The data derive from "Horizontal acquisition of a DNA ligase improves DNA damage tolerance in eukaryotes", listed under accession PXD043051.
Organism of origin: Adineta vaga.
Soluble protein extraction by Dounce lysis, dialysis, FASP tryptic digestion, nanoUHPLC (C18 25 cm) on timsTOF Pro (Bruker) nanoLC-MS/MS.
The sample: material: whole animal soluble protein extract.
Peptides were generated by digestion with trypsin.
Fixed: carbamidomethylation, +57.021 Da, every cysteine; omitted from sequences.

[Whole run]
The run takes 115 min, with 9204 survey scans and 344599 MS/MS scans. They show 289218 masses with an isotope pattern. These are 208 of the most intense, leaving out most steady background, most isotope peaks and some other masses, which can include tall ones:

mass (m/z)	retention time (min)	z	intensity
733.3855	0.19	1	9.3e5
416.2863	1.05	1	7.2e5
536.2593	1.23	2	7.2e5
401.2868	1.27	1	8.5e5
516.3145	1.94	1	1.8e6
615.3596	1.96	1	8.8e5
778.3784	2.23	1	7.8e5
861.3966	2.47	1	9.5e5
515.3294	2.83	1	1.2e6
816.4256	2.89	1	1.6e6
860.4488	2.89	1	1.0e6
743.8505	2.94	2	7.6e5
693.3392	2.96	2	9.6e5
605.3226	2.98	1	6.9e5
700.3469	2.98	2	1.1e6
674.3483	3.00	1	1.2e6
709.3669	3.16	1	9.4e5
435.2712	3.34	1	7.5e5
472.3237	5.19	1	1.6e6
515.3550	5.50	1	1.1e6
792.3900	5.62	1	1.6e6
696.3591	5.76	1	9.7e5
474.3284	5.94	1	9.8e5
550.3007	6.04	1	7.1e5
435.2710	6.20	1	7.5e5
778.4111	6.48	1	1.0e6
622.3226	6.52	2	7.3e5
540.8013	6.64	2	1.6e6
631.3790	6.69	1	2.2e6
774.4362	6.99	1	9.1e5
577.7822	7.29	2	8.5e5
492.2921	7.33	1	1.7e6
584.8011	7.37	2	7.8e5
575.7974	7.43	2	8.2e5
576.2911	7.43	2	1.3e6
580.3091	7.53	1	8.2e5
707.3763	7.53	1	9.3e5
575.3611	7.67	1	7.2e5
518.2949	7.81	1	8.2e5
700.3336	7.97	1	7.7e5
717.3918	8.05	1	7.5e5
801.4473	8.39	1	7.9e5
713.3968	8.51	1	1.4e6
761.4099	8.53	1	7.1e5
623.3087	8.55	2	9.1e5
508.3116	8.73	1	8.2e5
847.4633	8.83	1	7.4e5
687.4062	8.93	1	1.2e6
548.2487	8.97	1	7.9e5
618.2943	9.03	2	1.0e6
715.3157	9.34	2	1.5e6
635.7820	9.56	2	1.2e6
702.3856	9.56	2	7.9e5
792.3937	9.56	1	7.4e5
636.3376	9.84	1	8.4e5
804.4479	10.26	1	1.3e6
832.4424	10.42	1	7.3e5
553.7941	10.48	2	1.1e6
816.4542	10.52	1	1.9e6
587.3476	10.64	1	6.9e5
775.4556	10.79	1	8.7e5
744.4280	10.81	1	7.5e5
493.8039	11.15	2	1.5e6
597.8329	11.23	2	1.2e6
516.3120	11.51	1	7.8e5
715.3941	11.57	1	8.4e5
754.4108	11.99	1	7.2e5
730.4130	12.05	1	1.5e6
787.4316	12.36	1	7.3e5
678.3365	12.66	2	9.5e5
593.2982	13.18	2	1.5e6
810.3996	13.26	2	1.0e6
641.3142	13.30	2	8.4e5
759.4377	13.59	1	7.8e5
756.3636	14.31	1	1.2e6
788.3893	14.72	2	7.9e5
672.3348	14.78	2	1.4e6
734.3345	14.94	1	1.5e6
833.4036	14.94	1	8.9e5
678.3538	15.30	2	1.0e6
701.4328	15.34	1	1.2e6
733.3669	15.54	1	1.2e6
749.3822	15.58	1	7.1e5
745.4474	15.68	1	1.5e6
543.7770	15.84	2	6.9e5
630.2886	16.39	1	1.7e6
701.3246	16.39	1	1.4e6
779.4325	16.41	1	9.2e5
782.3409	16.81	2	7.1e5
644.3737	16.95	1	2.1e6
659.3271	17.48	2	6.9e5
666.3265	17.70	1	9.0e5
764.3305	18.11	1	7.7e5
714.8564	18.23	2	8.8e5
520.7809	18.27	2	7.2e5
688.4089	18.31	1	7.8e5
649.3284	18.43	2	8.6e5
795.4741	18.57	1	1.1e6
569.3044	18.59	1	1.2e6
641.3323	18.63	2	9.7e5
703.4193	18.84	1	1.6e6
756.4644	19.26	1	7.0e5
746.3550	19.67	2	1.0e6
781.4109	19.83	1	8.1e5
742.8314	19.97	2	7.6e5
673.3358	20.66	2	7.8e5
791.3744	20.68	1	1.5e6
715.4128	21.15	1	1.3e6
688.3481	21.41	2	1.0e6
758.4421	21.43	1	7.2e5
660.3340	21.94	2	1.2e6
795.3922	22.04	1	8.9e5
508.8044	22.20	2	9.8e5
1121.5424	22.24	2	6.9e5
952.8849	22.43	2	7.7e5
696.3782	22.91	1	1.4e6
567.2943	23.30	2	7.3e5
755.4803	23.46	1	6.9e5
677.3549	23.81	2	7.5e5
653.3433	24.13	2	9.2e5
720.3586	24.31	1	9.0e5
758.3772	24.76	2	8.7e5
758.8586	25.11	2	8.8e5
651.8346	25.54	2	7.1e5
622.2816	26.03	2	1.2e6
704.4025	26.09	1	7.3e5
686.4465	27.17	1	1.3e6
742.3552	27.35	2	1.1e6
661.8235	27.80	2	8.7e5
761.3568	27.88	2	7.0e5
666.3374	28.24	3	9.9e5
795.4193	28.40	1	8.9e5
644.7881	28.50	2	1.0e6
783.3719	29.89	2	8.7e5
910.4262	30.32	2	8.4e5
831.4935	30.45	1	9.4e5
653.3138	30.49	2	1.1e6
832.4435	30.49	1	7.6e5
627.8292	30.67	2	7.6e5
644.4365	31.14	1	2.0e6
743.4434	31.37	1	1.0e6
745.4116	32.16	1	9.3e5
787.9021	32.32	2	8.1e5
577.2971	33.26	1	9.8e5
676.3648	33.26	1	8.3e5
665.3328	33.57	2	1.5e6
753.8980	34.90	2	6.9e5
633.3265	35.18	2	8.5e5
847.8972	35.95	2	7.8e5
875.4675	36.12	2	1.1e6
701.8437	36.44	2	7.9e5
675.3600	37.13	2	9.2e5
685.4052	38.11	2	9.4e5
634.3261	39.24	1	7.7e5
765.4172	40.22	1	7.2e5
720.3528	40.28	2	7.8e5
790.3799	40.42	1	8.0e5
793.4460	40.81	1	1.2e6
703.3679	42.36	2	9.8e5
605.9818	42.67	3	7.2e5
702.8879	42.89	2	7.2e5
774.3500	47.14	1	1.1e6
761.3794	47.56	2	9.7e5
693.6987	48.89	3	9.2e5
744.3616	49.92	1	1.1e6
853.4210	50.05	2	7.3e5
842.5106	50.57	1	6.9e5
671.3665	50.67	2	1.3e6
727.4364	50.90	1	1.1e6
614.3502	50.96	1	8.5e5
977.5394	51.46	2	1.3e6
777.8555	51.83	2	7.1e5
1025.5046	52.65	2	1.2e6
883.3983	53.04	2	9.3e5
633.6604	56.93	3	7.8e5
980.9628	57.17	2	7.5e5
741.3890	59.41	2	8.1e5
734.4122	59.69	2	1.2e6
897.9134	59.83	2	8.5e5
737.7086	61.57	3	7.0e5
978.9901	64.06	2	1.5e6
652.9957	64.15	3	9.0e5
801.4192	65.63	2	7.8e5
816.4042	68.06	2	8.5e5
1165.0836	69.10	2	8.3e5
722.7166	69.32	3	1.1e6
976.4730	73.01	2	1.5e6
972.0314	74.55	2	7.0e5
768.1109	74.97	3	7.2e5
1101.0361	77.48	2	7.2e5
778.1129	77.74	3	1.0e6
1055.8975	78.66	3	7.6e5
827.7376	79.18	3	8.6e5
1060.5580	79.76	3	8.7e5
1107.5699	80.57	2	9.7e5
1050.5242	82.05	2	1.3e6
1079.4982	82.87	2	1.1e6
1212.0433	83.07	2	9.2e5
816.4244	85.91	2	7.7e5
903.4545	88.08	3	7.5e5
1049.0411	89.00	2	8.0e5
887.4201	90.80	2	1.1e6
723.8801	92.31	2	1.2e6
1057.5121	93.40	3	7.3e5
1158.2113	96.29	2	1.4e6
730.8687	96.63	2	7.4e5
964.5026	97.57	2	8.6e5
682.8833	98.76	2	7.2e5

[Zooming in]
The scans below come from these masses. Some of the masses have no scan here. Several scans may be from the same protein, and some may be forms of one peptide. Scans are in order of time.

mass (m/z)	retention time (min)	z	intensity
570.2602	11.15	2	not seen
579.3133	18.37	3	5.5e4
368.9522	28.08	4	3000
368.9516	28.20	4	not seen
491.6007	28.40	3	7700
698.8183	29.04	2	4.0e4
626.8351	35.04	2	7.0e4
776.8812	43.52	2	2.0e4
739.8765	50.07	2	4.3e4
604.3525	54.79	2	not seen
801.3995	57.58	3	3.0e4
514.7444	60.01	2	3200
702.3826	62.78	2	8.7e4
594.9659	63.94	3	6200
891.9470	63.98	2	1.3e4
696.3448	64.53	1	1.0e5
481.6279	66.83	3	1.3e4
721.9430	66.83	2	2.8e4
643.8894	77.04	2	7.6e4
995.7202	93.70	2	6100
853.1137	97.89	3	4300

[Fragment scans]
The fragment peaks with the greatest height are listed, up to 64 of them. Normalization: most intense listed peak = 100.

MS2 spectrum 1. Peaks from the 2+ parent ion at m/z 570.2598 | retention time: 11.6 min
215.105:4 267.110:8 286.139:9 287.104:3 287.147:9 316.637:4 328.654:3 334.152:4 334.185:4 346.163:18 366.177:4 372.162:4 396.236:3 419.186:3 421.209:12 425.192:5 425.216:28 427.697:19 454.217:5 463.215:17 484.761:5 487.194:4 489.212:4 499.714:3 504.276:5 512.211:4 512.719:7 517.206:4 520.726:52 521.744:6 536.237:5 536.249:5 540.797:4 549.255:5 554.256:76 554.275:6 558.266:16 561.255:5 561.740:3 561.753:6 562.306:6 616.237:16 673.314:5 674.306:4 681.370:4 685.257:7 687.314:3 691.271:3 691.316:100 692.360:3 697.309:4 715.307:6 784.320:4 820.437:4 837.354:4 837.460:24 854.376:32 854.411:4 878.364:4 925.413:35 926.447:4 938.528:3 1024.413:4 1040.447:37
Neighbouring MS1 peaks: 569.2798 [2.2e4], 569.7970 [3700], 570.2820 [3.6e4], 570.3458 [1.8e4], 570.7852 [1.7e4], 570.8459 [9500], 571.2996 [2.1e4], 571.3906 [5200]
Peptide matches:
  VDAYHESYR (firm)
From: Vacuolar protein sorting-associated protein 13 (XAT740_LOCUS26176, A0A814ZWL8, Adineta ricciae)
Annotated peaks: 215.105 = b2 | 267.110 = HE internal | 286.139 = b3 | 346.163 = y5++ | 419.186 = y6-NH3++ | 425.216 = y3 | 427.697 = y6++ | 463.215 = y7++ | 487.194 = DAYH internal | 512.211 = y8-NH3++ | 517.206 = YHES internal | 520.726 = y8++ | 536.249 = y4-H2O | 554.256 = y4 | 561.255 = precursor-H2O++ | 561.740 = precursor-NH3++ | 561.753 = precursor-H2O++ iso1 | 673.314 = y5-H2O | 687.314 = a6 | 691.316 = y5 | 715.307 = b6 | 784.320 = b7-H2O | 837.354 = y6-NH3 | 854.376 = y6 | 925.413 = y7 | 1040.447 = y8

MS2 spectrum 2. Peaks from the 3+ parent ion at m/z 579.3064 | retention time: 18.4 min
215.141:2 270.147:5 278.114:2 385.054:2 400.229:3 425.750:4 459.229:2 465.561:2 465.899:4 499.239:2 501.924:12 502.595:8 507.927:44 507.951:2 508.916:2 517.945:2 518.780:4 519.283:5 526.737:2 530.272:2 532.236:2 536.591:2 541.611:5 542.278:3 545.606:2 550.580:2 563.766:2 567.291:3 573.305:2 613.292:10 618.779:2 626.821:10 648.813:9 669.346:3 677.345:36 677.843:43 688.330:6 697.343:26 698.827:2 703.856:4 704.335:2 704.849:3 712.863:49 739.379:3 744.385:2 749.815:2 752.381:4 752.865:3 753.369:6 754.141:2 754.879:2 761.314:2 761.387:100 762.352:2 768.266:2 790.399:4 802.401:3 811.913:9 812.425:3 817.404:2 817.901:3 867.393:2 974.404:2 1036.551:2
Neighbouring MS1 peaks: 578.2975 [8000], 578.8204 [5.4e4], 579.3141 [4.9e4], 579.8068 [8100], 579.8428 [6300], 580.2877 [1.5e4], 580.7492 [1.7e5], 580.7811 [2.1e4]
Peptide matches: no reliable match

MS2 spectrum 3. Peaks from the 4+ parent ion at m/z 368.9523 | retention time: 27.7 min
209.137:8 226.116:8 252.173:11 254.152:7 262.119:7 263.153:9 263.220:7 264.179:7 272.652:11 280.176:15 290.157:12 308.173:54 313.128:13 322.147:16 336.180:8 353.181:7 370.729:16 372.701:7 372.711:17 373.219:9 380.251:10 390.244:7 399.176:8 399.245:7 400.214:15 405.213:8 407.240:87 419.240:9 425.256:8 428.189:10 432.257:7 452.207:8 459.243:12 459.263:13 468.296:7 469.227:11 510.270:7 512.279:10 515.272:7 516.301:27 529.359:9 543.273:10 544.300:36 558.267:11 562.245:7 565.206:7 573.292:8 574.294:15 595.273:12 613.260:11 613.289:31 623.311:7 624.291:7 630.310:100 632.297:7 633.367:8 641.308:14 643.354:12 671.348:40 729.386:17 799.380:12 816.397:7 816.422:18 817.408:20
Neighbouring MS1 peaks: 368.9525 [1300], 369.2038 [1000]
Peptide matches:
  HGIVHLSVGNFHR (firm)
From: mannitol 2-dehydrogenase (XAT740_LOCUS40567, A0A815UFX5, Adineta ricciae)
Annotated peaks: 262.119 = NF internal | 272.652 = b5++ | 280.176 = a3 | 290.157 = b3-H2O | 308.173 = b3 | 372.711 = b7++ | 399.176 = NFH internal | 407.240 = b4 | 459.243 = y3 | 516.301 = a5 | 544.300 = b5 | 573.292 = y4 | 613.289 = y5-NH3 | 630.310 = y5 | 729.386 = y6 | 799.380 = y7-NH3 | 816.422 = y7

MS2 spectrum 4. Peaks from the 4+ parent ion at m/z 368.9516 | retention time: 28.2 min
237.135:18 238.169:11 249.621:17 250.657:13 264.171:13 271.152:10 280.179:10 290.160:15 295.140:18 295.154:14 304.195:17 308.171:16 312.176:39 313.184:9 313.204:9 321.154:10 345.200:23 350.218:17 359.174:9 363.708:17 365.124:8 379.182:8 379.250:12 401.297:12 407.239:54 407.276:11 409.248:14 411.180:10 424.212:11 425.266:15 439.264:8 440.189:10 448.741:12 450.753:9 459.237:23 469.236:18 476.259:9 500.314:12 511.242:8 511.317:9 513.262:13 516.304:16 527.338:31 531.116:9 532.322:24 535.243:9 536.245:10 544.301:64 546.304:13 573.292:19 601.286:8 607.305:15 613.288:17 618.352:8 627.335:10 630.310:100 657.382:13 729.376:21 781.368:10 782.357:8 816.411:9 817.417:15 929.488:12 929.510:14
The same precursor as scan 3 and at about the same time. Shared peaks include scan 3's b3, b4, b5, y3, y4, y5, y6 and y7.
Peptide matches:
  HGIVHLSVGNFHR (firm)
From: mannitol 2-dehydrogenase (XAT740_LOCUS40567, A0A815UFX5, Adineta ricciae)
Annotated peaks: 237.135 = VH internal | 280.179 = a3 | 290.160 = b3-H2O | 295.154 = y2-NH3 | 308.171 = b3 | 312.176 = y2 | 350.218 = IVH internal | 363.708 = b7-H2O++ | 407.239 = b4 | 450.753 = b9++ | 459.237 = y3 | 516.304 = a5 | 544.301 = b5 | 573.292 = y4 | 613.288 = y5-NH3 | 630.310 = y5 | 657.382 = b6 | 729.376 = y6 | 816.411 = y7 | 929.488 = y8

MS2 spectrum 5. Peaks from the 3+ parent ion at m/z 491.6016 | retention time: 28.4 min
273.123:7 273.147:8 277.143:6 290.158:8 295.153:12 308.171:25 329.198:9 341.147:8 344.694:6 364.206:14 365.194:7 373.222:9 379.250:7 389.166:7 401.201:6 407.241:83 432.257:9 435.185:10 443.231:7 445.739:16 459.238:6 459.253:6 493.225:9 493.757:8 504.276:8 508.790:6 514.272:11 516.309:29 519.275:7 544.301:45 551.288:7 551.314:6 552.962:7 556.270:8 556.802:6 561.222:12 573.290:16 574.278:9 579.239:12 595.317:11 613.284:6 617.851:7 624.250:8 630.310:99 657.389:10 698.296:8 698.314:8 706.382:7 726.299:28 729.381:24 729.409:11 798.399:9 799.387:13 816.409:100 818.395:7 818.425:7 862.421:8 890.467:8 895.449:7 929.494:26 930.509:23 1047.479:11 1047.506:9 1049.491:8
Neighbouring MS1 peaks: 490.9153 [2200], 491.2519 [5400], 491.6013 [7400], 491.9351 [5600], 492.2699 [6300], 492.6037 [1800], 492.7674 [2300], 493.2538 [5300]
The same neutral mass as scan 3, at another charge. The peaks in common include scan 3's b3, b4, b5, y3, y4, y5, y6 and y7.
Peptide matches:
  HGIVHLSVGNFHR (firm)
From: mannitol 2-dehydrogenase (XAT740_LOCUS40567, A0A815UFX5, Adineta ricciae)
Annotated peaks: 290.158 = b3-H2O | 295.153 = y2-NH3 | 308.171 = b3 | 329.198 = b6++ | 365.194 = y6++ | 407.241 = b4 | 459.253 = y3 | 516.309 = a5 | 544.301 = b5 | 556.270 = y4-NH3 | 573.290 = y4 | 613.284 = y5-NH3 | 630.310 = y5 | 657.389 = b6 | 729.381 = y6 | 798.399 = y7-H2O | 799.387 = y7-NH3 | 816.409 = y7 | 929.494 = y8

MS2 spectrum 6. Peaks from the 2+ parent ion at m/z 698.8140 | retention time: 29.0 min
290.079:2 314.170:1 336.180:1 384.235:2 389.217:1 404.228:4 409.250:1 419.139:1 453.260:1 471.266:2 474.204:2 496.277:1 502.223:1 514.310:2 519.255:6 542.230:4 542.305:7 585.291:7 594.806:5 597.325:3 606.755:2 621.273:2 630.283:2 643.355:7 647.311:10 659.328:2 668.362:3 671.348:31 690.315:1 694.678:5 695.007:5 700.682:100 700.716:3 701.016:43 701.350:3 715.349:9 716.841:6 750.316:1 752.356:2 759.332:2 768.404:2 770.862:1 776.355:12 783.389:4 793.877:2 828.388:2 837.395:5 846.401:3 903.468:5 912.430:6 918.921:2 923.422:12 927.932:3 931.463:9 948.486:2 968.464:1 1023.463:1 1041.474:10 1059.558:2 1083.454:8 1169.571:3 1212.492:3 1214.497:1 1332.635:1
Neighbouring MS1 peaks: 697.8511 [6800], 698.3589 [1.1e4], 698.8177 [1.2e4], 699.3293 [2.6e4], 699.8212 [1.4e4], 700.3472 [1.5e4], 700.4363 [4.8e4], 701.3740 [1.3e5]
Peptide matches:
  LAECFEQDTQR (firm)
From: Vacuolar protein sorting-associated protein 13 (XAT740_LOCUS26176, A0A814ZWL8, Adineta ricciae)
Annotated peaks: 314.170 = b3 | 404.228 = y3 | 474.204 = b4 | 502.223 = y4-NH3 | 519.255 = y4 | 542.230 = y8++ | 606.755 = y9++ | 621.273 = b5 | 630.283 = y5-NH3 | 647.311 = y5 | 750.316 = b6 | 759.332 = y6-NH3 | 776.355 = y6 | 923.422 = y7 | 1083.454 = y8 | 1212.492 = y9

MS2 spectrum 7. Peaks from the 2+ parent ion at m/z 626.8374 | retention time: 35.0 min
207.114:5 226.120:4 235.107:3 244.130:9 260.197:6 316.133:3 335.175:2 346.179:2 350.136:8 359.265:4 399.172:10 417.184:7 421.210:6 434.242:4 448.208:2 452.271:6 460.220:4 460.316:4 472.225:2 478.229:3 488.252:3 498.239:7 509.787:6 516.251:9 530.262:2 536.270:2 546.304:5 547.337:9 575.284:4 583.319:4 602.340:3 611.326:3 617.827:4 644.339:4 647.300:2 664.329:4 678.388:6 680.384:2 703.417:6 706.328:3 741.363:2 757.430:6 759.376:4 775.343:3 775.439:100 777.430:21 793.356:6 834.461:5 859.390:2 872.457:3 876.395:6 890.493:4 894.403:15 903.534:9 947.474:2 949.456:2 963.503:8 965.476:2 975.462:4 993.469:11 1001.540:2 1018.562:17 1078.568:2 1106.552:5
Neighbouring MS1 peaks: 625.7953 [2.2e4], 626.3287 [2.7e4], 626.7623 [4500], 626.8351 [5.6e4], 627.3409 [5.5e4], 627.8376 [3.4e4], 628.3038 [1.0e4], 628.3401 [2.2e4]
Peptide matches:
  SFDKPMSTVLK (firm)
From: mannitol 2-dehydrogenase (XAT740_LOCUS40567, A0A815UFX5, Adineta ricciae)
Annotated peaks: 207.114 = a2 | 235.107 = b2 | 244.130 = DK internal | 260.197 = y2 | 316.133 = PMS internal | 350.136 = b3 | 359.265 = y3 | 417.184 = PMST internal | 452.271 = y8++ | 460.220 = b4-H2O | 460.316 = y4 | 472.225 = DKPM internal | 478.229 = b4 | 488.252 = FDKP internal | 509.787 = y9++ | 516.251 = PMSTV internal | 547.337 = y5 | 575.284 = b5 | 583.319 = y10++ | 617.827 = precursor-H2O++ | 678.388 = y6 | 706.328 = b6 | 757.430 = y7-H2O | 775.343 = b7-H2O | 775.439 = y7 | 793.356 = b7 | 876.395 = b8-H2O | 894.403 = b8 | 903.534 = y8 | 965.476 = a9 | 975.462 = b9-H2O | 993.469 = b9 | 1001.540 = y9-NH3 | 1018.562 = y9 | 1078.568 = a10 | 1106.552 = b10
Probably mixed in: YKEMGVIVMGK (2+, m/z 627.83): 335.175 = y3 | 421.210 = b3 | 434.242 = y4 | 703.417 = y7 | 834.461 = y8 | 963.503 = y9

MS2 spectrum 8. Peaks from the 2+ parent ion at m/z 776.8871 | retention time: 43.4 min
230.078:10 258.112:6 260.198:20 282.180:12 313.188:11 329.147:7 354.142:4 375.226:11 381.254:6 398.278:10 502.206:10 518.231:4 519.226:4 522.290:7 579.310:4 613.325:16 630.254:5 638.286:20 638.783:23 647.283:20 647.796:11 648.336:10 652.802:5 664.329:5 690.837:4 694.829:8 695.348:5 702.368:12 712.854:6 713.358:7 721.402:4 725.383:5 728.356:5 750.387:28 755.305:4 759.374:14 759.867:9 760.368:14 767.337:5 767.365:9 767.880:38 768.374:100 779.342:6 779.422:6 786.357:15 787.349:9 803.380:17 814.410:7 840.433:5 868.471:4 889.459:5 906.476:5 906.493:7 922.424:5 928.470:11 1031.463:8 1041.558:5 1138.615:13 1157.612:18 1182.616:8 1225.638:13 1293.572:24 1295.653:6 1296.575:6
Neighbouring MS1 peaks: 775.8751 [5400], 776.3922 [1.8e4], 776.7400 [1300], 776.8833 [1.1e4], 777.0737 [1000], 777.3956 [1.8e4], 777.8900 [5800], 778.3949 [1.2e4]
Peptide matches:
  QENFQK[Formyl]PMFDIK (good)
From: Vacuolar protein sorting-associated protein 13 (XAT740_LOCUS26176, A0A814ZWL8, Adineta ricciae)
Annotated peaks: 258.112 = b2 | 260.198 = y2 | 354.142 = b3-H2O | 375.226 = y3 | 502.206 = b4-NH3 | 519.226 = b4 | 522.290 = y4 | 630.254 = b5-NH3 | 638.286 = b10-H2O++ | 638.783 = b10-NH3++ | 647.283 = b5 | 648.336 = y10++ | 694.829 = b11-H2O++ | 712.854 = y11++ | 713.358 = y11++ iso1 | 750.387 = y6 | 767.880 = precursor-H2O++ | 768.374 = precursor-NH3++ | 786.357 = b6-NH3 | 803.380 = b6 | 889.459 = y7-NH3 | 906.476 = y7 | 1031.463 = b8 | 1293.572 = b10 | 1295.653 = y10

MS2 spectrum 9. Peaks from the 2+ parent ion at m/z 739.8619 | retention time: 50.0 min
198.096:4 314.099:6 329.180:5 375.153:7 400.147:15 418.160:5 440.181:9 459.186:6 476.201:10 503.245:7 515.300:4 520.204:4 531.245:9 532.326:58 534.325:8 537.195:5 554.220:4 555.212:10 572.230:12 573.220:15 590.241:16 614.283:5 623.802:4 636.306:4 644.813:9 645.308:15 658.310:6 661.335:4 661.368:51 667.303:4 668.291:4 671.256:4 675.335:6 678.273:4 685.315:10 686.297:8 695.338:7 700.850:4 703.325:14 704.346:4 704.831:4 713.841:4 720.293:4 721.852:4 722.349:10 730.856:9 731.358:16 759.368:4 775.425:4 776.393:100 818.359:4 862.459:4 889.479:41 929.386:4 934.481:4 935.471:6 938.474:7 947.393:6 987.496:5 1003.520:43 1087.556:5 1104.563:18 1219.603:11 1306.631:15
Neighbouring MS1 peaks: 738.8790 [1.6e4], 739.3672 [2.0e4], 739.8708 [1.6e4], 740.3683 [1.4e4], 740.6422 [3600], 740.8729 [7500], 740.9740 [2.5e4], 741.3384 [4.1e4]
Peptide matches:
  ATSDTNIDEPFLR (firm)
From: Vacuolar protein sorting-associated protein 13 (XAT740_LOCUS26176, A0A814ZWL8, Adineta ricciae)
Annotated peaks: 375.153 = b4 | 418.160 = SDTN internal | 476.201 = b5 | 515.300 = y4-NH3 | 532.326 = y4 | 572.230 = b6-H2O | 573.220 = b6-NH3 | 590.241 = b6 | 644.813 = y11-H2O++ | 645.308 = y11-NH3++ | 661.368 = y5 | 675.335 = a7 | 685.315 = b7-H2O | 686.297 = b7-NH3 | 695.338 = y12-H2O++ | 703.325 = b7 | 704.346 = y12++ | 730.856 = precursor-H2O++ | 731.358 = precursor-NH3++ | 759.368 = y6-NH3 | 776.393 = y6 | 818.359 = b8 | 889.479 = y7 | 929.386 = b9-H2O | 947.393 = b9 | 1003.520 = y8 | 1087.556 = y9-NH3 | 1104.563 = y9 | 1219.603 = y10 | 1306.631 = y11

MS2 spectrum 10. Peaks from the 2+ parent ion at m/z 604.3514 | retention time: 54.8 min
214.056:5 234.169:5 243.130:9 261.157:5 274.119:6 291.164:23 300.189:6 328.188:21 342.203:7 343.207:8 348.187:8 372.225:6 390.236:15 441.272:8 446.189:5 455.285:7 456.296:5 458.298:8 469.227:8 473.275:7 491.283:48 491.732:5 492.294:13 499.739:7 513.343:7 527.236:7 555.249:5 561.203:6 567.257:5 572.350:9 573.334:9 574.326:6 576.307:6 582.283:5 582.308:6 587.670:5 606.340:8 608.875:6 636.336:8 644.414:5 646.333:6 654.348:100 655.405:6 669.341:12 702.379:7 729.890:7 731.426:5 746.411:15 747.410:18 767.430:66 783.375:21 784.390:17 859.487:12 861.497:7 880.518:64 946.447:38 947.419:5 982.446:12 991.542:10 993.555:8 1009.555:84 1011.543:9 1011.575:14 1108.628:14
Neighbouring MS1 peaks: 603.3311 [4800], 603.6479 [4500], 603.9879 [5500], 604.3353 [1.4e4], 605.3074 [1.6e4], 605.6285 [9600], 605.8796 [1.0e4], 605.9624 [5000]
Peptide matches:
  VVQ[Deamidated]LLYTVGSK (firm)
From: mannitol 2-dehydrogenase (XAT740_LOCUS40567, A0A815UFX5, Adineta ricciae)
Annotated peaks: 291.164 = y3 | 300.189 = a3 | 328.188 = b3 | 342.203 = VQ[Deamidated]L internal | 372.225 = y4-H2O | 390.236 = y4 | 441.272 = b4 | 455.285 = VQ[Deamidated]LL internal | 473.275 = y5-H2O | 491.283 = y5 | 636.336 = y6-H2O | 654.348 = y6 | 767.430 = y7 | 880.518 = y8 | 991.542 = y9-H2O | 1009.555 = y9 | 1108.628 = y10

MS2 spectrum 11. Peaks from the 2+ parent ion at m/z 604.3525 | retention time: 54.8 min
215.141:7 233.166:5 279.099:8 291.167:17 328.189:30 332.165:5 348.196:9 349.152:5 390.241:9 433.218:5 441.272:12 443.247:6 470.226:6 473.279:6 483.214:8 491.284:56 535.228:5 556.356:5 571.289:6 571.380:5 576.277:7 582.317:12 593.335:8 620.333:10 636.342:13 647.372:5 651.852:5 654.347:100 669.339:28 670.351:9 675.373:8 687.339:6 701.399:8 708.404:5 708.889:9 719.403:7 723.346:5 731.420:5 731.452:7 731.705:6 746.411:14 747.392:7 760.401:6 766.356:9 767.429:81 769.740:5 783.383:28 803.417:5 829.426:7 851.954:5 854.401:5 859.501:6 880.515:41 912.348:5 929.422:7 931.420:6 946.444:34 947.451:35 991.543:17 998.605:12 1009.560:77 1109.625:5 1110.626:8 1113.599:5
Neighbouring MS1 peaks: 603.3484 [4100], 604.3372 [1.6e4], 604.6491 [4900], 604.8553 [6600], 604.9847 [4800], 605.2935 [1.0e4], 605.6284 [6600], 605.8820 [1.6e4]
Same precursor as scan 10 and at about the same time. The peaks in common include scan 10's b3, b4, y3, y5, y6, y7, y8 and y9.
Peptide matches:
  VVQ[Deamidated]LLYTVGSK (firm)
From: mannitol 2-dehydrogenase (XAT740_LOCUS40567, A0A815UFX5, Adineta ricciae)
Annotated peaks: 291.167 = y3 | 328.189 = b3 | 390.241 = LLY internal | 441.272 = b4 | 491.284 = y5 | 636.342 = y6-H2O | 654.347 = y6 | 767.429 = y7 | 880.515 = y8 | 991.543 = y9-H2O | 1009.560 = y9

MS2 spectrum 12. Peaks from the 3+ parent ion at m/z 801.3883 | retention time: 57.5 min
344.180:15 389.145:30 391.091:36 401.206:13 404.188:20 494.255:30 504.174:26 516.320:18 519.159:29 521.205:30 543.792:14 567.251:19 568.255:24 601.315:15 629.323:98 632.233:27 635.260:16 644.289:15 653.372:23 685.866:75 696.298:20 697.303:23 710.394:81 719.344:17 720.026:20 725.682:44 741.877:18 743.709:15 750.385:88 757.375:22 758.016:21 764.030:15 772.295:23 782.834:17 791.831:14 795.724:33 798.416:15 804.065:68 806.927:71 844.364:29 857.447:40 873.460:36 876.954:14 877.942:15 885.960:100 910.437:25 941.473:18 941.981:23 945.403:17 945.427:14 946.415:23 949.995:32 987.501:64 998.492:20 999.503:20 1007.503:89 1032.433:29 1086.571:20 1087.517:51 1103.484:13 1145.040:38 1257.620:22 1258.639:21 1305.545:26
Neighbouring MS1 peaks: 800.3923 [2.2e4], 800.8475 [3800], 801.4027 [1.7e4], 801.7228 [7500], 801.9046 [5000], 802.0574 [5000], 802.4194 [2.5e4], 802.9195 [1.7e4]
Peptide matches: none found

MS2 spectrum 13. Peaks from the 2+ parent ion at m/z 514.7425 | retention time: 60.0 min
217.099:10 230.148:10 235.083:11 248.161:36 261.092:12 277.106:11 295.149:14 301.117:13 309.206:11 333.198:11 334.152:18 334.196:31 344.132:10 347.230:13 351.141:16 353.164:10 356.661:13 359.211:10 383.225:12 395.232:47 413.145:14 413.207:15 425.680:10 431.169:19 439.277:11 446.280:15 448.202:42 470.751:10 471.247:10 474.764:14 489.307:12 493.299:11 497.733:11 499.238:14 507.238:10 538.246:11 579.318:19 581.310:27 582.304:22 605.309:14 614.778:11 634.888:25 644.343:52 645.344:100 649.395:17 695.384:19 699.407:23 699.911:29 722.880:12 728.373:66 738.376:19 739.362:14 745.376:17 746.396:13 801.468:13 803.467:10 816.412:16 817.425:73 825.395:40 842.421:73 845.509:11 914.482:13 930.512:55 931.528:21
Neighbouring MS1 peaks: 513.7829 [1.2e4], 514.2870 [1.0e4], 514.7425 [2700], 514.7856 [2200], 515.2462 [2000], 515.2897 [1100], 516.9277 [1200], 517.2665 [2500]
Peptide matches:
  DANFWFTK (firm)
From: Vacuolar protein sorting-associated protein 13 (XAT740_LOCUS26176, A0A814ZWL8, Adineta ricciae)
Annotated peaks: 230.148 = y2-H2O | 248.161 = y2 | 301.117 = b3 | 395.232 = y3 | 413.207 = y6-NH3++ | 448.202 = NFW internal | 581.310 = y4 | 728.373 = y5 | 825.395 = y6-NH3 | 842.421 = y6

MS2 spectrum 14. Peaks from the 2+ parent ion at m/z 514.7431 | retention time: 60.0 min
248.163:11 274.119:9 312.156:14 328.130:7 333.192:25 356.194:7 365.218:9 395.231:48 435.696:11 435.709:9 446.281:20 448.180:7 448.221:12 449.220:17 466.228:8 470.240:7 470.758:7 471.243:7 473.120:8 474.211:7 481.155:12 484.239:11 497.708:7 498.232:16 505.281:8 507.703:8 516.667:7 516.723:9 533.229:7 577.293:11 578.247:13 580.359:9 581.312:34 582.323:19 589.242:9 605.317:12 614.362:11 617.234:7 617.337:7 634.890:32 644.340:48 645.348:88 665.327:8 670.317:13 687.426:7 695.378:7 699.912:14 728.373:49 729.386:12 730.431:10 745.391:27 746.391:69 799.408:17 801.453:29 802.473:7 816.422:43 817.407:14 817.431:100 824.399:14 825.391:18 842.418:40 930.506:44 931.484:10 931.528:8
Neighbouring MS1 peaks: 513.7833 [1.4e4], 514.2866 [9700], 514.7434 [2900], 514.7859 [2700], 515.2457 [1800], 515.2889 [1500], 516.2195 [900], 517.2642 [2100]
The same precursor as scan 13 and at about the same time. Recurring here: that scan's y2, y3, y4, y5 and y6.
Peptide matches:
  DANFWFTK (firm)
From: Vacuolar protein sorting-associated protein 13 (XAT740_LOCUS26176, A0A814ZWL8, Adineta ricciae)
Annotated peaks: 248.163 = y2 | 395.231 = y3 | 448.180 = b4 | 448.221 = y7-H2O++ | 581.312 = y4 | 617.234 = b5-NH3 | 728.373 = y5 | 824.399 = y6-H2O | 825.391 = y6-NH3 | 842.418 = y6

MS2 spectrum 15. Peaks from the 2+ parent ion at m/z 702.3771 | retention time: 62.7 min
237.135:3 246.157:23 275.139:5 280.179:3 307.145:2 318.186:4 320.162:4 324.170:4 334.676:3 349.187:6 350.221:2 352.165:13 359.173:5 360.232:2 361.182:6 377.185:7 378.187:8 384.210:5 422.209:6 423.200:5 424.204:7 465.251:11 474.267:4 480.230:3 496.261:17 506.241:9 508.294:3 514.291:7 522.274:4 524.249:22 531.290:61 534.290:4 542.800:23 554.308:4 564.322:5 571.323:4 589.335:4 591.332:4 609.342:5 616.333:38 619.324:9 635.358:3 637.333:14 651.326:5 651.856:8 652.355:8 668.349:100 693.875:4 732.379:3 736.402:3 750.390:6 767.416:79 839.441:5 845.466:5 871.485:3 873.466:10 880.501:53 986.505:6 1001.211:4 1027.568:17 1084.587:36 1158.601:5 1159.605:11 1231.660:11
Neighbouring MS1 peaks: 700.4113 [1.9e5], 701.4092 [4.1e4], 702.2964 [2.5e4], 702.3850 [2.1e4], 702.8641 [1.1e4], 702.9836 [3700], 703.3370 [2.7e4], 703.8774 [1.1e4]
Peptide matches:
  TAFGFLVHGLDAR (fair)
  TAFGFIVHGLDAR (speculative)
From: mannitol 2-dehydrogenase (XAT740_LOCUS40567, A0A815UFX5, Adineta ricciae)
Annotated peaks (best match): 237.135 = VH internal | 246.157 = y2 | 320.162 = b3 | 334.676 = y6++ | 349.187 = a4 | 350.221 = LVH internal | 352.165 = FGF internal | 359.173 = b4-H2O | 361.182 = y3 | 377.185 = b4 | 384.210 = y7++ | 423.200 = AFGF internal | 465.251 = FGFL internal | 474.267 = y4 | 506.241 = b5-H2O | 514.291 = y9++ | 524.249 = b5 | 531.290 = y5 | 534.290 = y10-NH3++ | 542.800 = y10++ | 609.342 = a6 | 616.333 = y11++ | 619.324 = b6-H2O | 637.333 = b6 | 651.326 = y6-NH3 | 651.856 = y12++ | 652.355 = y12++ iso1 | 668.349 = y6 | 693.875 = precursor-NH3++ | 736.402 = b7 | 750.390 = y7-NH3 | 767.416 = y7 | 845.466 = a8 | 873.466 = b8 | 880.501 = y8 | 1027.568 = y9 | 1084.587 = y10 | 1158.601 = b11 | 1231.660 = y11

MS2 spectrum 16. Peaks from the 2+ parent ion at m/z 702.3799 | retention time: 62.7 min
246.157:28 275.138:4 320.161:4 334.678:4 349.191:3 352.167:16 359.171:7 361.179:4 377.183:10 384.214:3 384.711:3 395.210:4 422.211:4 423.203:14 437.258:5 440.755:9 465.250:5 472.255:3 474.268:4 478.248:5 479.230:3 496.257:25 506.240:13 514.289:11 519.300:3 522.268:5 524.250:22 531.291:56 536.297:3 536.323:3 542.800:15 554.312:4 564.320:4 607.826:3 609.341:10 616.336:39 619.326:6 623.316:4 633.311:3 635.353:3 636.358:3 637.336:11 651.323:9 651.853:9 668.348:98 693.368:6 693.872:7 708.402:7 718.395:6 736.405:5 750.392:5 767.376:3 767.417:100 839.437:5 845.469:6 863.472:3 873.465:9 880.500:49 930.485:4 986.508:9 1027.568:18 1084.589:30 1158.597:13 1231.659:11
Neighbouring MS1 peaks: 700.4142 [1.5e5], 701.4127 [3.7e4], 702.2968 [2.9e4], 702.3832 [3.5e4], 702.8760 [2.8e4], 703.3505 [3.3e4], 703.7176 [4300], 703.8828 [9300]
Peptide matches:
  TAFGFLVHGLDAR (fair)
  TAFGFIVHGLDAR (speculative)
From: mannitol 2-dehydrogenase (XAT740_LOCUS40567, A0A815UFX5, Adineta ricciae)
Annotated peaks (best match): 246.157 = y2 | 320.161 = b3 | 334.678 = y6++ | 352.167 = FGF internal | 359.171 = b4-H2O | 377.183 = b4 | 384.214 = y7++ | 423.203 = AFGF internal | 440.755 = y8++ | 465.250 = FGFL internal | 474.268 = y4 | 496.257 = a5 | 506.240 = b5-H2O | 514.289 = y9++ | 524.250 = b5 | 531.291 = y5 | 542.800 = y10++ | 607.826 = y11-NH3++ | 609.341 = a6 | 616.336 = y11++ | 619.326 = b6-H2O | 637.336 = b6 | 651.323 = y6-NH3 | 651.853 = y12++ | 668.348 = y6 | 693.368 = precursor-H2O++ | 693.872 = precursor-H2O++ iso1 | 718.395 = b7-H2O | 736.405 = b7 | 750.392 = y7-NH3 | 767.417 = y7 | 845.469 = a8 | 863.472 = y8-NH3 | 873.465 = b8 | 880.500 = y8 | 930.485 = b9 | 1027.568 = y9 | 1084.589 = y10 | 1158.597 = b11 | 1231.659 = y11

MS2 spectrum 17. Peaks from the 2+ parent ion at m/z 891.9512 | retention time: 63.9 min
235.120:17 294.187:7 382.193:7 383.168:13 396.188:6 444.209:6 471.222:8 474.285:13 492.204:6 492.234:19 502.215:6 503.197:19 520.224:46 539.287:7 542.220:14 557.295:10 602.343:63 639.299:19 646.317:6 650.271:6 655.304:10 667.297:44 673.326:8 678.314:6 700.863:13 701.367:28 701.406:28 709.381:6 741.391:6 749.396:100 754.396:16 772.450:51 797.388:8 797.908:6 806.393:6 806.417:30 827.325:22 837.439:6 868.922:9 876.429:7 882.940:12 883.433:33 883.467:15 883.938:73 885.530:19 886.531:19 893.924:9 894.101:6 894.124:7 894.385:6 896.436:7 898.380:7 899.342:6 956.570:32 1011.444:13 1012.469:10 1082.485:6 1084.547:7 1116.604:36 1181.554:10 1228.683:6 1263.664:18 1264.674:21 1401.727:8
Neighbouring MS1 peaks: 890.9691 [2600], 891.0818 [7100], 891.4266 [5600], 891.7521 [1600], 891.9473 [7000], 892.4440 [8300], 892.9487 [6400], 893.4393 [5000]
Peptide matches:
  GNNPHFCALAVGAWIR (firm)
From: mannitol 2-dehydrogenase (XAT740_LOCUS40567, A0A815UFX5, Adineta ricciae)
Annotated peaks: 235.120 = PH internal | 383.168 = b4 | 474.285 = y3 | 492.234 = a5 | 502.215 = b5-H2O | 503.197 = b5-NH3 | 520.224 = b5 | 542.220 = PHFC internal | 602.343 = y5 | 639.299 = a6 | 650.271 = b6-NH3 | 655.304 = b13++ | 667.297 = b6 | 700.863 = y12++ | 701.406 = y6 | 749.396 = y13++ | 772.450 = y7 | 797.908 = y14-NH3++ | 806.417 = y14++ | 827.325 = b7 | 882.940 = precursor-H2O++ | 883.433 = precursor-NH3++ | 885.530 = y8 | 886.531 = y8 iso1 | 898.380 = b8 | 956.570 = y9 | 1011.444 = b9 | 1082.485 = b10 | 1116.604 = y10 | 1181.554 = b11 | 1263.664 = y11 | 1264.674 = y11 iso1

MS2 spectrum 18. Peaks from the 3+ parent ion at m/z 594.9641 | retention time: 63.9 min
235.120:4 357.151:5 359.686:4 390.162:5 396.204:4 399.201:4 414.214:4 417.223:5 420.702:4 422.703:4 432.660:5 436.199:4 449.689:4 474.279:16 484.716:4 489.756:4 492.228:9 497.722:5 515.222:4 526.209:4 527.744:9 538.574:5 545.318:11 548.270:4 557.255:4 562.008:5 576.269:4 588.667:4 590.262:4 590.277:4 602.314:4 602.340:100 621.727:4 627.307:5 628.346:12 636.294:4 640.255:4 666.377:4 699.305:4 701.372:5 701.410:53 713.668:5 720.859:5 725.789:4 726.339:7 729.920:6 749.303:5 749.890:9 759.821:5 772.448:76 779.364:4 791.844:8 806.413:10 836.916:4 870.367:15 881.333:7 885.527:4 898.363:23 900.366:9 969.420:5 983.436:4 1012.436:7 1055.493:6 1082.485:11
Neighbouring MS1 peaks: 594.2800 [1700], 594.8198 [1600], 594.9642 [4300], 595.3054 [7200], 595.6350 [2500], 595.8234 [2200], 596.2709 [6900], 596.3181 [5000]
Same neutral mass as scan 17, at another charge and at about the same time. Shared peaks include scan 17's b8, b10, y3, y5, y6, y7, y8 and y14++.
Peptide matches:
  GNNPHFCALAVGAWIR (good)
From: mannitol 2-dehydrogenase (XAT740_LOCUS40567, A0A815UFX5, Adineta ricciae)
Annotated peaks: 235.120 = PH internal | 414.214 = VGAW internal | 449.689 = b8++ | 474.279 = y3 | 492.228 = FCAL internal | 545.318 = y4 | 602.340 = y5 | 701.410 = y6 | 726.339 = PHFCAL internal | 772.448 = y7 | 806.413 = y14++ | 870.367 = a8 | 881.333 = b8-NH3 | 885.527 = y8 | 898.363 = b8 | 1082.485 = b10

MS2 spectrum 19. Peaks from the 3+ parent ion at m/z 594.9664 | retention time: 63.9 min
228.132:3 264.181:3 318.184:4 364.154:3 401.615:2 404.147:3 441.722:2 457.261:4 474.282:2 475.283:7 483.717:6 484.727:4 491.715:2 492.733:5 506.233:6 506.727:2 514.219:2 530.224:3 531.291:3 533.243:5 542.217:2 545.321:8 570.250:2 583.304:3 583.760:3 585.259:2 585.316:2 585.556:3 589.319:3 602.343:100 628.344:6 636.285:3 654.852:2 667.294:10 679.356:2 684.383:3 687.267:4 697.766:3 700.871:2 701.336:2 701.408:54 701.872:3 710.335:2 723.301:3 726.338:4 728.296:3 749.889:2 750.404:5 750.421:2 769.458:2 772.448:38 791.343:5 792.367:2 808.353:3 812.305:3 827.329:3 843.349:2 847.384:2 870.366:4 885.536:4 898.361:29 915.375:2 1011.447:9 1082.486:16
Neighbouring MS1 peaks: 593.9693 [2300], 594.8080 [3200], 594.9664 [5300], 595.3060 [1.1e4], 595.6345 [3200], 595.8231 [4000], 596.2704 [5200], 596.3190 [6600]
Same precursor as scan 18 and at about the same time. Recurring here: scan 18's b8, b10, y3, y4, y5, y6, y7 and y8.
Peptide matches:
  GNNPHFCALAVGAWIR (firm)
From: mannitol 2-dehydrogenase (XAT740_LOCUS40567, A0A815UFX5, Adineta ricciae)
Annotated peaks: 228.132 = AVG internal | 457.261 = y3-NH3 | 474.282 = y3 | 506.233 = b9++ | 542.217 = PHFC internal | 545.321 = y4 | 585.316 = y5-NH3 | 602.343 = y5 | 667.294 = b6 | 684.383 = y6-NH3 | 700.871 = y12++ | 701.408 = y6 | 726.338 = PHFCAL internal | 772.448 = y7 | 827.329 = b7 | 870.366 = a8 | 885.536 = y8 | 898.361 = b8 | 1011.447 = b9 | 1082.486 = b10

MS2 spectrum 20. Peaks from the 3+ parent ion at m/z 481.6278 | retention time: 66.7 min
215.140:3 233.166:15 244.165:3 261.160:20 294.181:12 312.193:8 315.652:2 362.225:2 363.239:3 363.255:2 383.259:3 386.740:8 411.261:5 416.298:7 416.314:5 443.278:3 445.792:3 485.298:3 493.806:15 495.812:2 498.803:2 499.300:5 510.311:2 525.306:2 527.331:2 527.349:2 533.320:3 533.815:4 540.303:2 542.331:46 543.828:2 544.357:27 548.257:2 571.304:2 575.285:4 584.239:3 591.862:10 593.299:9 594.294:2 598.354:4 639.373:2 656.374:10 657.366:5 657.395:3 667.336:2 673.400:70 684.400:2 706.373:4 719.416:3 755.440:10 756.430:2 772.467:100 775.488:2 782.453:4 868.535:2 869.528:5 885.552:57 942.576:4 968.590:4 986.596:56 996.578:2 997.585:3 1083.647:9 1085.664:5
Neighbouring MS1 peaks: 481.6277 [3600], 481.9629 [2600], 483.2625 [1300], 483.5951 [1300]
Peptide matches:
  FLVPTIVEQLKR (firm)
From: mannitol 2-dehydrogenase (XAT740_LOCUS40567, A0A815UFX5, Adineta ricciae)
Annotated peaks: 215.140 = TI internal | 233.166 = a2 | 261.160 = b2 | 294.181 = PTI-H2O internal | 312.193 = PTI internal | 386.740 = y6++ | 411.261 = LVPT internal | 416.298 = y3 | 443.278 = y7++ | 485.298 = y8-NH3++ | 493.806 = y8++ | 527.331 = y4-NH3 | 533.320 = y9-H2O++ | 533.815 = y9-NH3++ | 540.303 = PTIVE internal | 542.331 = y9++ | 544.357 = y4 | 591.862 = y10++ | 656.374 = y5-NH3 | 673.400 = y5 | 755.440 = y6-NH3 | 772.467 = y6 | 868.535 = y7-NH3 | 885.552 = y7 | 968.590 = y8-H2O | 986.596 = y8 | 1083.647 = y9

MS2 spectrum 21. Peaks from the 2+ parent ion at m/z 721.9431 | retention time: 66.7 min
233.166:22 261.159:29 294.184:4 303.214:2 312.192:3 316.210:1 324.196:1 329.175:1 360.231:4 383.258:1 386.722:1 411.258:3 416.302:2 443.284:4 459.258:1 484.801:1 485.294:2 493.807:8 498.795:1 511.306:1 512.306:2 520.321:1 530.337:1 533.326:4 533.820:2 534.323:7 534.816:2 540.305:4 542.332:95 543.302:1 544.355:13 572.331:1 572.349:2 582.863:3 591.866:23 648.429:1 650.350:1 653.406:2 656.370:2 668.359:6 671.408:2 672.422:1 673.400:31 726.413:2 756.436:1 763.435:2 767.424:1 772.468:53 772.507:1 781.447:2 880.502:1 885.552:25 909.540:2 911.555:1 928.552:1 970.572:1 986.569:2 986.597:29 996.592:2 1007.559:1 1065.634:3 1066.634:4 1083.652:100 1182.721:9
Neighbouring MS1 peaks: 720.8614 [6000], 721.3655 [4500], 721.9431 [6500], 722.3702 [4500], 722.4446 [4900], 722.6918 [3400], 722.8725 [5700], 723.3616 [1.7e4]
The same neutral mass as scan 20, in a different charge state and at about the same time. Shared peaks include scan 20's y6, y7, y7++, y8, y8++, y9, y9++ and y10++.
Peptide matches:
  FLVPTIVEQLKR (firm)
From: mannitol 2-dehydrogenase (XAT740_LOCUS40567, A0A815UFX5, Adineta ricciae)
Annotated peaks: 233.166 = a2 | 261.159 = b2 | 294.184 = PTI-H2O internal | 303.214 = y2 | 312.192 = PTI internal | 360.231 = b3 | 411.258 = LVPT internal | 416.302 = y3 | 443.284 = y7++ | 484.801 = y8-H2O++ | 485.294 = y8-NH3++ | 493.807 = y8++ | 533.326 = y9-H2O++ | 533.820 = y9-NH3++ | 540.305 = PTIVE internal | 542.332 = y9++ | 544.355 = y4 | 582.863 = y10-H2O++ | 591.866 = y10++ | 653.406 = b6-H2O | 656.370 = y5-NH3 | 668.359 = PTIVEQ internal | 671.408 = b6 | 673.400 = y5 | 772.468 = y6 | 885.552 = y7 | 986.597 = y8 | 1065.634 = y9-H2O | 1066.634 = y9-NH3 | 1083.652 = y9 | 1182.721 = y10

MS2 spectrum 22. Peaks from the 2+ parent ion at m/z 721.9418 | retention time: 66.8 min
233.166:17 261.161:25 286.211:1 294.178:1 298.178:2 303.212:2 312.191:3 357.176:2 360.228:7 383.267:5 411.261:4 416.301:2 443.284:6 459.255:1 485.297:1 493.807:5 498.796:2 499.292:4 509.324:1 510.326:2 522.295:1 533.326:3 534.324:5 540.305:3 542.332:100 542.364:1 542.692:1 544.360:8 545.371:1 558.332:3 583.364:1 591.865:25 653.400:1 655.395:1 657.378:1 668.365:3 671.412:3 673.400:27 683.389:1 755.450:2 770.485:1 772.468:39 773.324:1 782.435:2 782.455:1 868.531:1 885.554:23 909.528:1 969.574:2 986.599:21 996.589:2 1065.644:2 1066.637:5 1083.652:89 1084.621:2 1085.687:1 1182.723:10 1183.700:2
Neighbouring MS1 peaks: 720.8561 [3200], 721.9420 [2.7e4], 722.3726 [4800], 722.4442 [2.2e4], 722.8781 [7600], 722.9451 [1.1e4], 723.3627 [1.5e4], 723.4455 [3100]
The same precursor as scan 21 and at about the same time. Shared peaks include scan 21's y7, y7++, y8, y8++, y9, y9++, y10 and y10++.
Peptide matches:
  FLVPTIVEQLKR (firm)
From: mannitol 2-dehydrogenase (XAT740_LOCUS40567, A0A815UFX5, Adineta ricciae)
Annotated peaks: 233.166 = a2 | 261.161 = b2 | 298.178 = VPT internal | 303.212 = y2 | 312.191 = PTI internal | 357.176 = VEQ internal | 360.228 = b3 | 411.261 = LVPT internal | 416.301 = y3 | 443.284 = y7++ | 485.297 = y8-NH3++ | 493.807 = y8++ | 499.292 = EQLK internal | 533.326 = y9-H2O++ | 540.305 = PTIVE internal | 542.332 = y9++ | 544.360 = y4 | 558.332 = b5 | 591.865 = y10++ | 653.400 = b6-H2O | 655.395 = y5-H2O | 668.365 = PTIVEQ internal | 671.412 = b6 | 673.400 = y5 | 755.450 = y6-NH3 | 770.485 = b7 | 772.468 = y6 | 868.531 = y7-NH3 | 885.554 = y7 | 969.574 = y8-NH3 | 986.599 = y8 | 1065.644 = y9-H2O | 1066.637 = y9-NH3 | 1083.652 = y9 | 1182.723 = y10

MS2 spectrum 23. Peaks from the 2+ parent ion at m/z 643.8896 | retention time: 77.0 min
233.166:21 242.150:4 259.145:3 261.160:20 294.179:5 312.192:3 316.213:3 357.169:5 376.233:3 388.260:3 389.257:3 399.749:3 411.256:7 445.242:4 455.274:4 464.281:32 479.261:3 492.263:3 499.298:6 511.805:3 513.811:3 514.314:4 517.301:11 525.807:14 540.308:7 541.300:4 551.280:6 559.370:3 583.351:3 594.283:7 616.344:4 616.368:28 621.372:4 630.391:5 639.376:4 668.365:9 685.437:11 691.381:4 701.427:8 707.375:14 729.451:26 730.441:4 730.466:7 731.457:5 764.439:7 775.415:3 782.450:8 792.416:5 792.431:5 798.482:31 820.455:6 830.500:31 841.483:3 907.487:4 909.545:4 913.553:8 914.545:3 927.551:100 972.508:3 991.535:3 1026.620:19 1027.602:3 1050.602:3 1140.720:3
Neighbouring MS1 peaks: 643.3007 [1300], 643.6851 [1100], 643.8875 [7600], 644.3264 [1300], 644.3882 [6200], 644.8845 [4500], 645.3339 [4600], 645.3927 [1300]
Compared with scan 20, this peptide measures about 156.10 Da lighter. The peaks in common include that scan's b2. Shifted by that mass: that scan's y4 to 388.260 (y3 here), y5 to 517.301 (y4 here), y6 to 616.368 (y5 here), y7 to 729.451 (y6 here), y8 to 830.500 (y7 here).
Peptide matches:
  FLVPTIVEQLK (firm)
From: mannitol 2-dehydrogenase (XAT740_LOCUS40567, A0A815UFX5, Adineta ricciae)
Annotated peaks: 233.166 = a2 | 242.150 = QL internal | 261.160 = b2 | 294.179 = PTI-H2O internal | 312.192 = PTI internal | 388.260 = y3 | 455.274 = y8-H2O++ | 464.281 = y8++ | 513.811 = y9++ | 517.301 = y4 | 540.308 = PTIVE internal | 616.368 = y5 | 668.365 = PTIVEQ internal | 729.451 = y6 | 830.500 = y7 | 909.545 = y8-H2O | 927.551 = y8 | 1026.620 = y9

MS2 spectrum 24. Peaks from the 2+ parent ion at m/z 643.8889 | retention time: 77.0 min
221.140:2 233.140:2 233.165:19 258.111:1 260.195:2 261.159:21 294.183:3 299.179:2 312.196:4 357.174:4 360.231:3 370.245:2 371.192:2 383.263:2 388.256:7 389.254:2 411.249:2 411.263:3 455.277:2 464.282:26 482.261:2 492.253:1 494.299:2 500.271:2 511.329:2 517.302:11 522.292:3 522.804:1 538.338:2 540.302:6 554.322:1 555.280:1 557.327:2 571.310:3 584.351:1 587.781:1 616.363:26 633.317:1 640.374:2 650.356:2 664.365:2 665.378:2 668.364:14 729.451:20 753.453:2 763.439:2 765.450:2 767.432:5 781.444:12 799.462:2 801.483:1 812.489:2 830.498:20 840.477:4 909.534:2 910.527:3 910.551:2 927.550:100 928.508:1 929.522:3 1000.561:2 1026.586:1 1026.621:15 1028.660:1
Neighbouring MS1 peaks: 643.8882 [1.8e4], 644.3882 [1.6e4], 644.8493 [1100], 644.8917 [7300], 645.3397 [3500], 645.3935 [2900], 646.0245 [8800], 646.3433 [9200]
The same precursor as scan 23 and at about the same time. Shared peaks include scan 23's y3, y4, y5, y6, y7, y8, y8++ and y9.
Peptide matches:
  FLVPTIVEQLK (firm)
From: mannitol 2-dehydrogenase (XAT740_LOCUS40567, A0A815UFX5, Adineta ricciae)
Annotated peaks: 233.165 = a2 | 258.111 = EQ internal | 260.195 = y2 | 261.159 = b2 | 357.174 = VEQ internal | 360.231 = b3 | 370.245 = y3-H2O | 371.192 = EQL internal | 388.256 = y3 | 411.263 = LVPT internal | 455.277 = y8-H2O++ | 464.282 = y8++ | 500.271 = y4-NH3 | 517.302 = y4 | 540.302 = PTIVE internal | 616.363 = y5 | 668.364 = PTIVEQ internal | 729.451 = y6 | 812.489 = y7-H2O | 830.498 = y7 | 909.534 = y8-H2O | 910.527 = y8-NH3 | 927.550 = y8 | 1026.621 = y9

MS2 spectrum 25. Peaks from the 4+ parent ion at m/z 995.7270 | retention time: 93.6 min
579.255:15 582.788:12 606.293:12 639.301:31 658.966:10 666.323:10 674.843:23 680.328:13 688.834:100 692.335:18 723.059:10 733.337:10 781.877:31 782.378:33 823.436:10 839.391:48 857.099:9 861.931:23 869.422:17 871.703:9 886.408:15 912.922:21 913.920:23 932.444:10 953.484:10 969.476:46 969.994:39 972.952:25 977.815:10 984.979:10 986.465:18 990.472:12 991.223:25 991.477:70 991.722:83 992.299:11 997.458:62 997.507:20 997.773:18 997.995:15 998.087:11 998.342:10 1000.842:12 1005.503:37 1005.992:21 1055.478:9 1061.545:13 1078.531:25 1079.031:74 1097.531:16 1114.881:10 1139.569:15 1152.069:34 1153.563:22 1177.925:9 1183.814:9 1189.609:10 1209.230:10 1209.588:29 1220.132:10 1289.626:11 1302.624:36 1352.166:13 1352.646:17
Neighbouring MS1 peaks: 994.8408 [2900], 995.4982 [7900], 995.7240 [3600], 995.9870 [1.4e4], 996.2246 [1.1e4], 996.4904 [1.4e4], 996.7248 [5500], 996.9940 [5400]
Peptide matches: not identified

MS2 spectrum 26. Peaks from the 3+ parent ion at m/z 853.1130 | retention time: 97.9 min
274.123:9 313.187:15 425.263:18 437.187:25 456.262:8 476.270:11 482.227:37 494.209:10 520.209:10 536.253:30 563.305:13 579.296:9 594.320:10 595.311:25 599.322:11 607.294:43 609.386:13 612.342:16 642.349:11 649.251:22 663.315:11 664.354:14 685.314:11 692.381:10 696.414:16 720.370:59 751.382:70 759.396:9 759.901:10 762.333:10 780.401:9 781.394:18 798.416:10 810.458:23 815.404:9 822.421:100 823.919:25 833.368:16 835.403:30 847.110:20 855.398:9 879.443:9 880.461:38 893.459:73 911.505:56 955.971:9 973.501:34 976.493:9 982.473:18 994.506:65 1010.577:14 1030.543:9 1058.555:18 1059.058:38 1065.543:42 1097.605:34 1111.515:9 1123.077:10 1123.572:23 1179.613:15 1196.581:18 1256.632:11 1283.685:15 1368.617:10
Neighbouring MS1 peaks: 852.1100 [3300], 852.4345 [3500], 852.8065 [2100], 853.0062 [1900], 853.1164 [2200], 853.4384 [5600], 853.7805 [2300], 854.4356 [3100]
Peptide matches: unidentified

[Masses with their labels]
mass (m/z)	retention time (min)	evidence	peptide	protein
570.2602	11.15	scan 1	VDAYHESYR	Vacuolar protein sorting-associated protein 13 (A0A814ZWL8)
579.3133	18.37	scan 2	no label	-
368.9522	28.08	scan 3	HGIVHLSVGNFHR	mannitol 2-dehydrogenase (A0A815UFX5)
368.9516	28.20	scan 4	HGIVHLSVGNFHR	mannitol 2-dehydrogenase (A0A815UFX5)
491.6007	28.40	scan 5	HGIVHLSVGNFHR	mannitol 2-dehydrogenase (A0A815UFX5)
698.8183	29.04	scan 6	LAECFEQDTQR	Vacuolar protein sorting-associated protein 13 (A0A814ZWL8)
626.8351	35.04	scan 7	SFDKPMSTVLK	mannitol 2-dehydrogenase (A0A815UFX5)
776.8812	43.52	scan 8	QENFQK[Formyl]PMFDIK	Vacuolar protein sorting-associated protein 13 (A0A814ZWL8)
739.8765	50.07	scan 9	ATSDTNIDEPFLR	Vacuolar protein sorting-associated protein 13 (A0A814ZWL8)
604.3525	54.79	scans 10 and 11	VVQ[Deamidated]LLYTVGSK	mannitol 2-dehydrogenase (A0A815UFX5)
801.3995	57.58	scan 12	no label	-
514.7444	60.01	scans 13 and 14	DANFWFTK	Vacuolar protein sorting-associated protein 13 (A0A814ZWL8)
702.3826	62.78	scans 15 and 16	TAFGFLVHGLDAR (I or L uncertain)	mannitol 2-dehydrogenase (A0A815UFX5)
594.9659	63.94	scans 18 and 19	GNNPHFCALAVGAWIR	mannitol 2-dehydrogenase (A0A815UFX5)
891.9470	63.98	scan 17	GNNPHFCALAVGAWIR	mannitol 2-dehydrogenase (A0A815UFX5)
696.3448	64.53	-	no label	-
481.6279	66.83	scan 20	FLVPTIVEQLKR	mannitol 2-dehydrogenase (A0A815UFX5)
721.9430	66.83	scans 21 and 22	FLVPTIVEQLKR	mannitol 2-dehydrogenase (A0A815UFX5)
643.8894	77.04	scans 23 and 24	FLVPTIVEQLK	mannitol 2-dehydrogenase (A0A815UFX5)
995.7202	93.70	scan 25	no label	-
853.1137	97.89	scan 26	no label	-

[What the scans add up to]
- Scans 1, 6, 8, 9, 13 and 14: 5 peptides of Vacuolar protein sorting-associated protein 13 (XAT740_LOCUS26176, A0A814ZWL8, Adineta ricciae). These scans cover residues 273-284, 611-621, 896-908, 1738-1745 and 2284-2292 of its 3299 residues.
- Scans 3, 4, 5, 7, 10, 11, 15, 16, 17, 18, 19, 20, 21, 22, 23 and 24: 7 peptides of mannitol 2-dehydrogenase (XAT740_LOCUS40567, A0A815UFX5, Adineta ricciae). These scans cover residues 34-46, 74-84, 165-177, 392-419 and 480-490 of its 504 residues.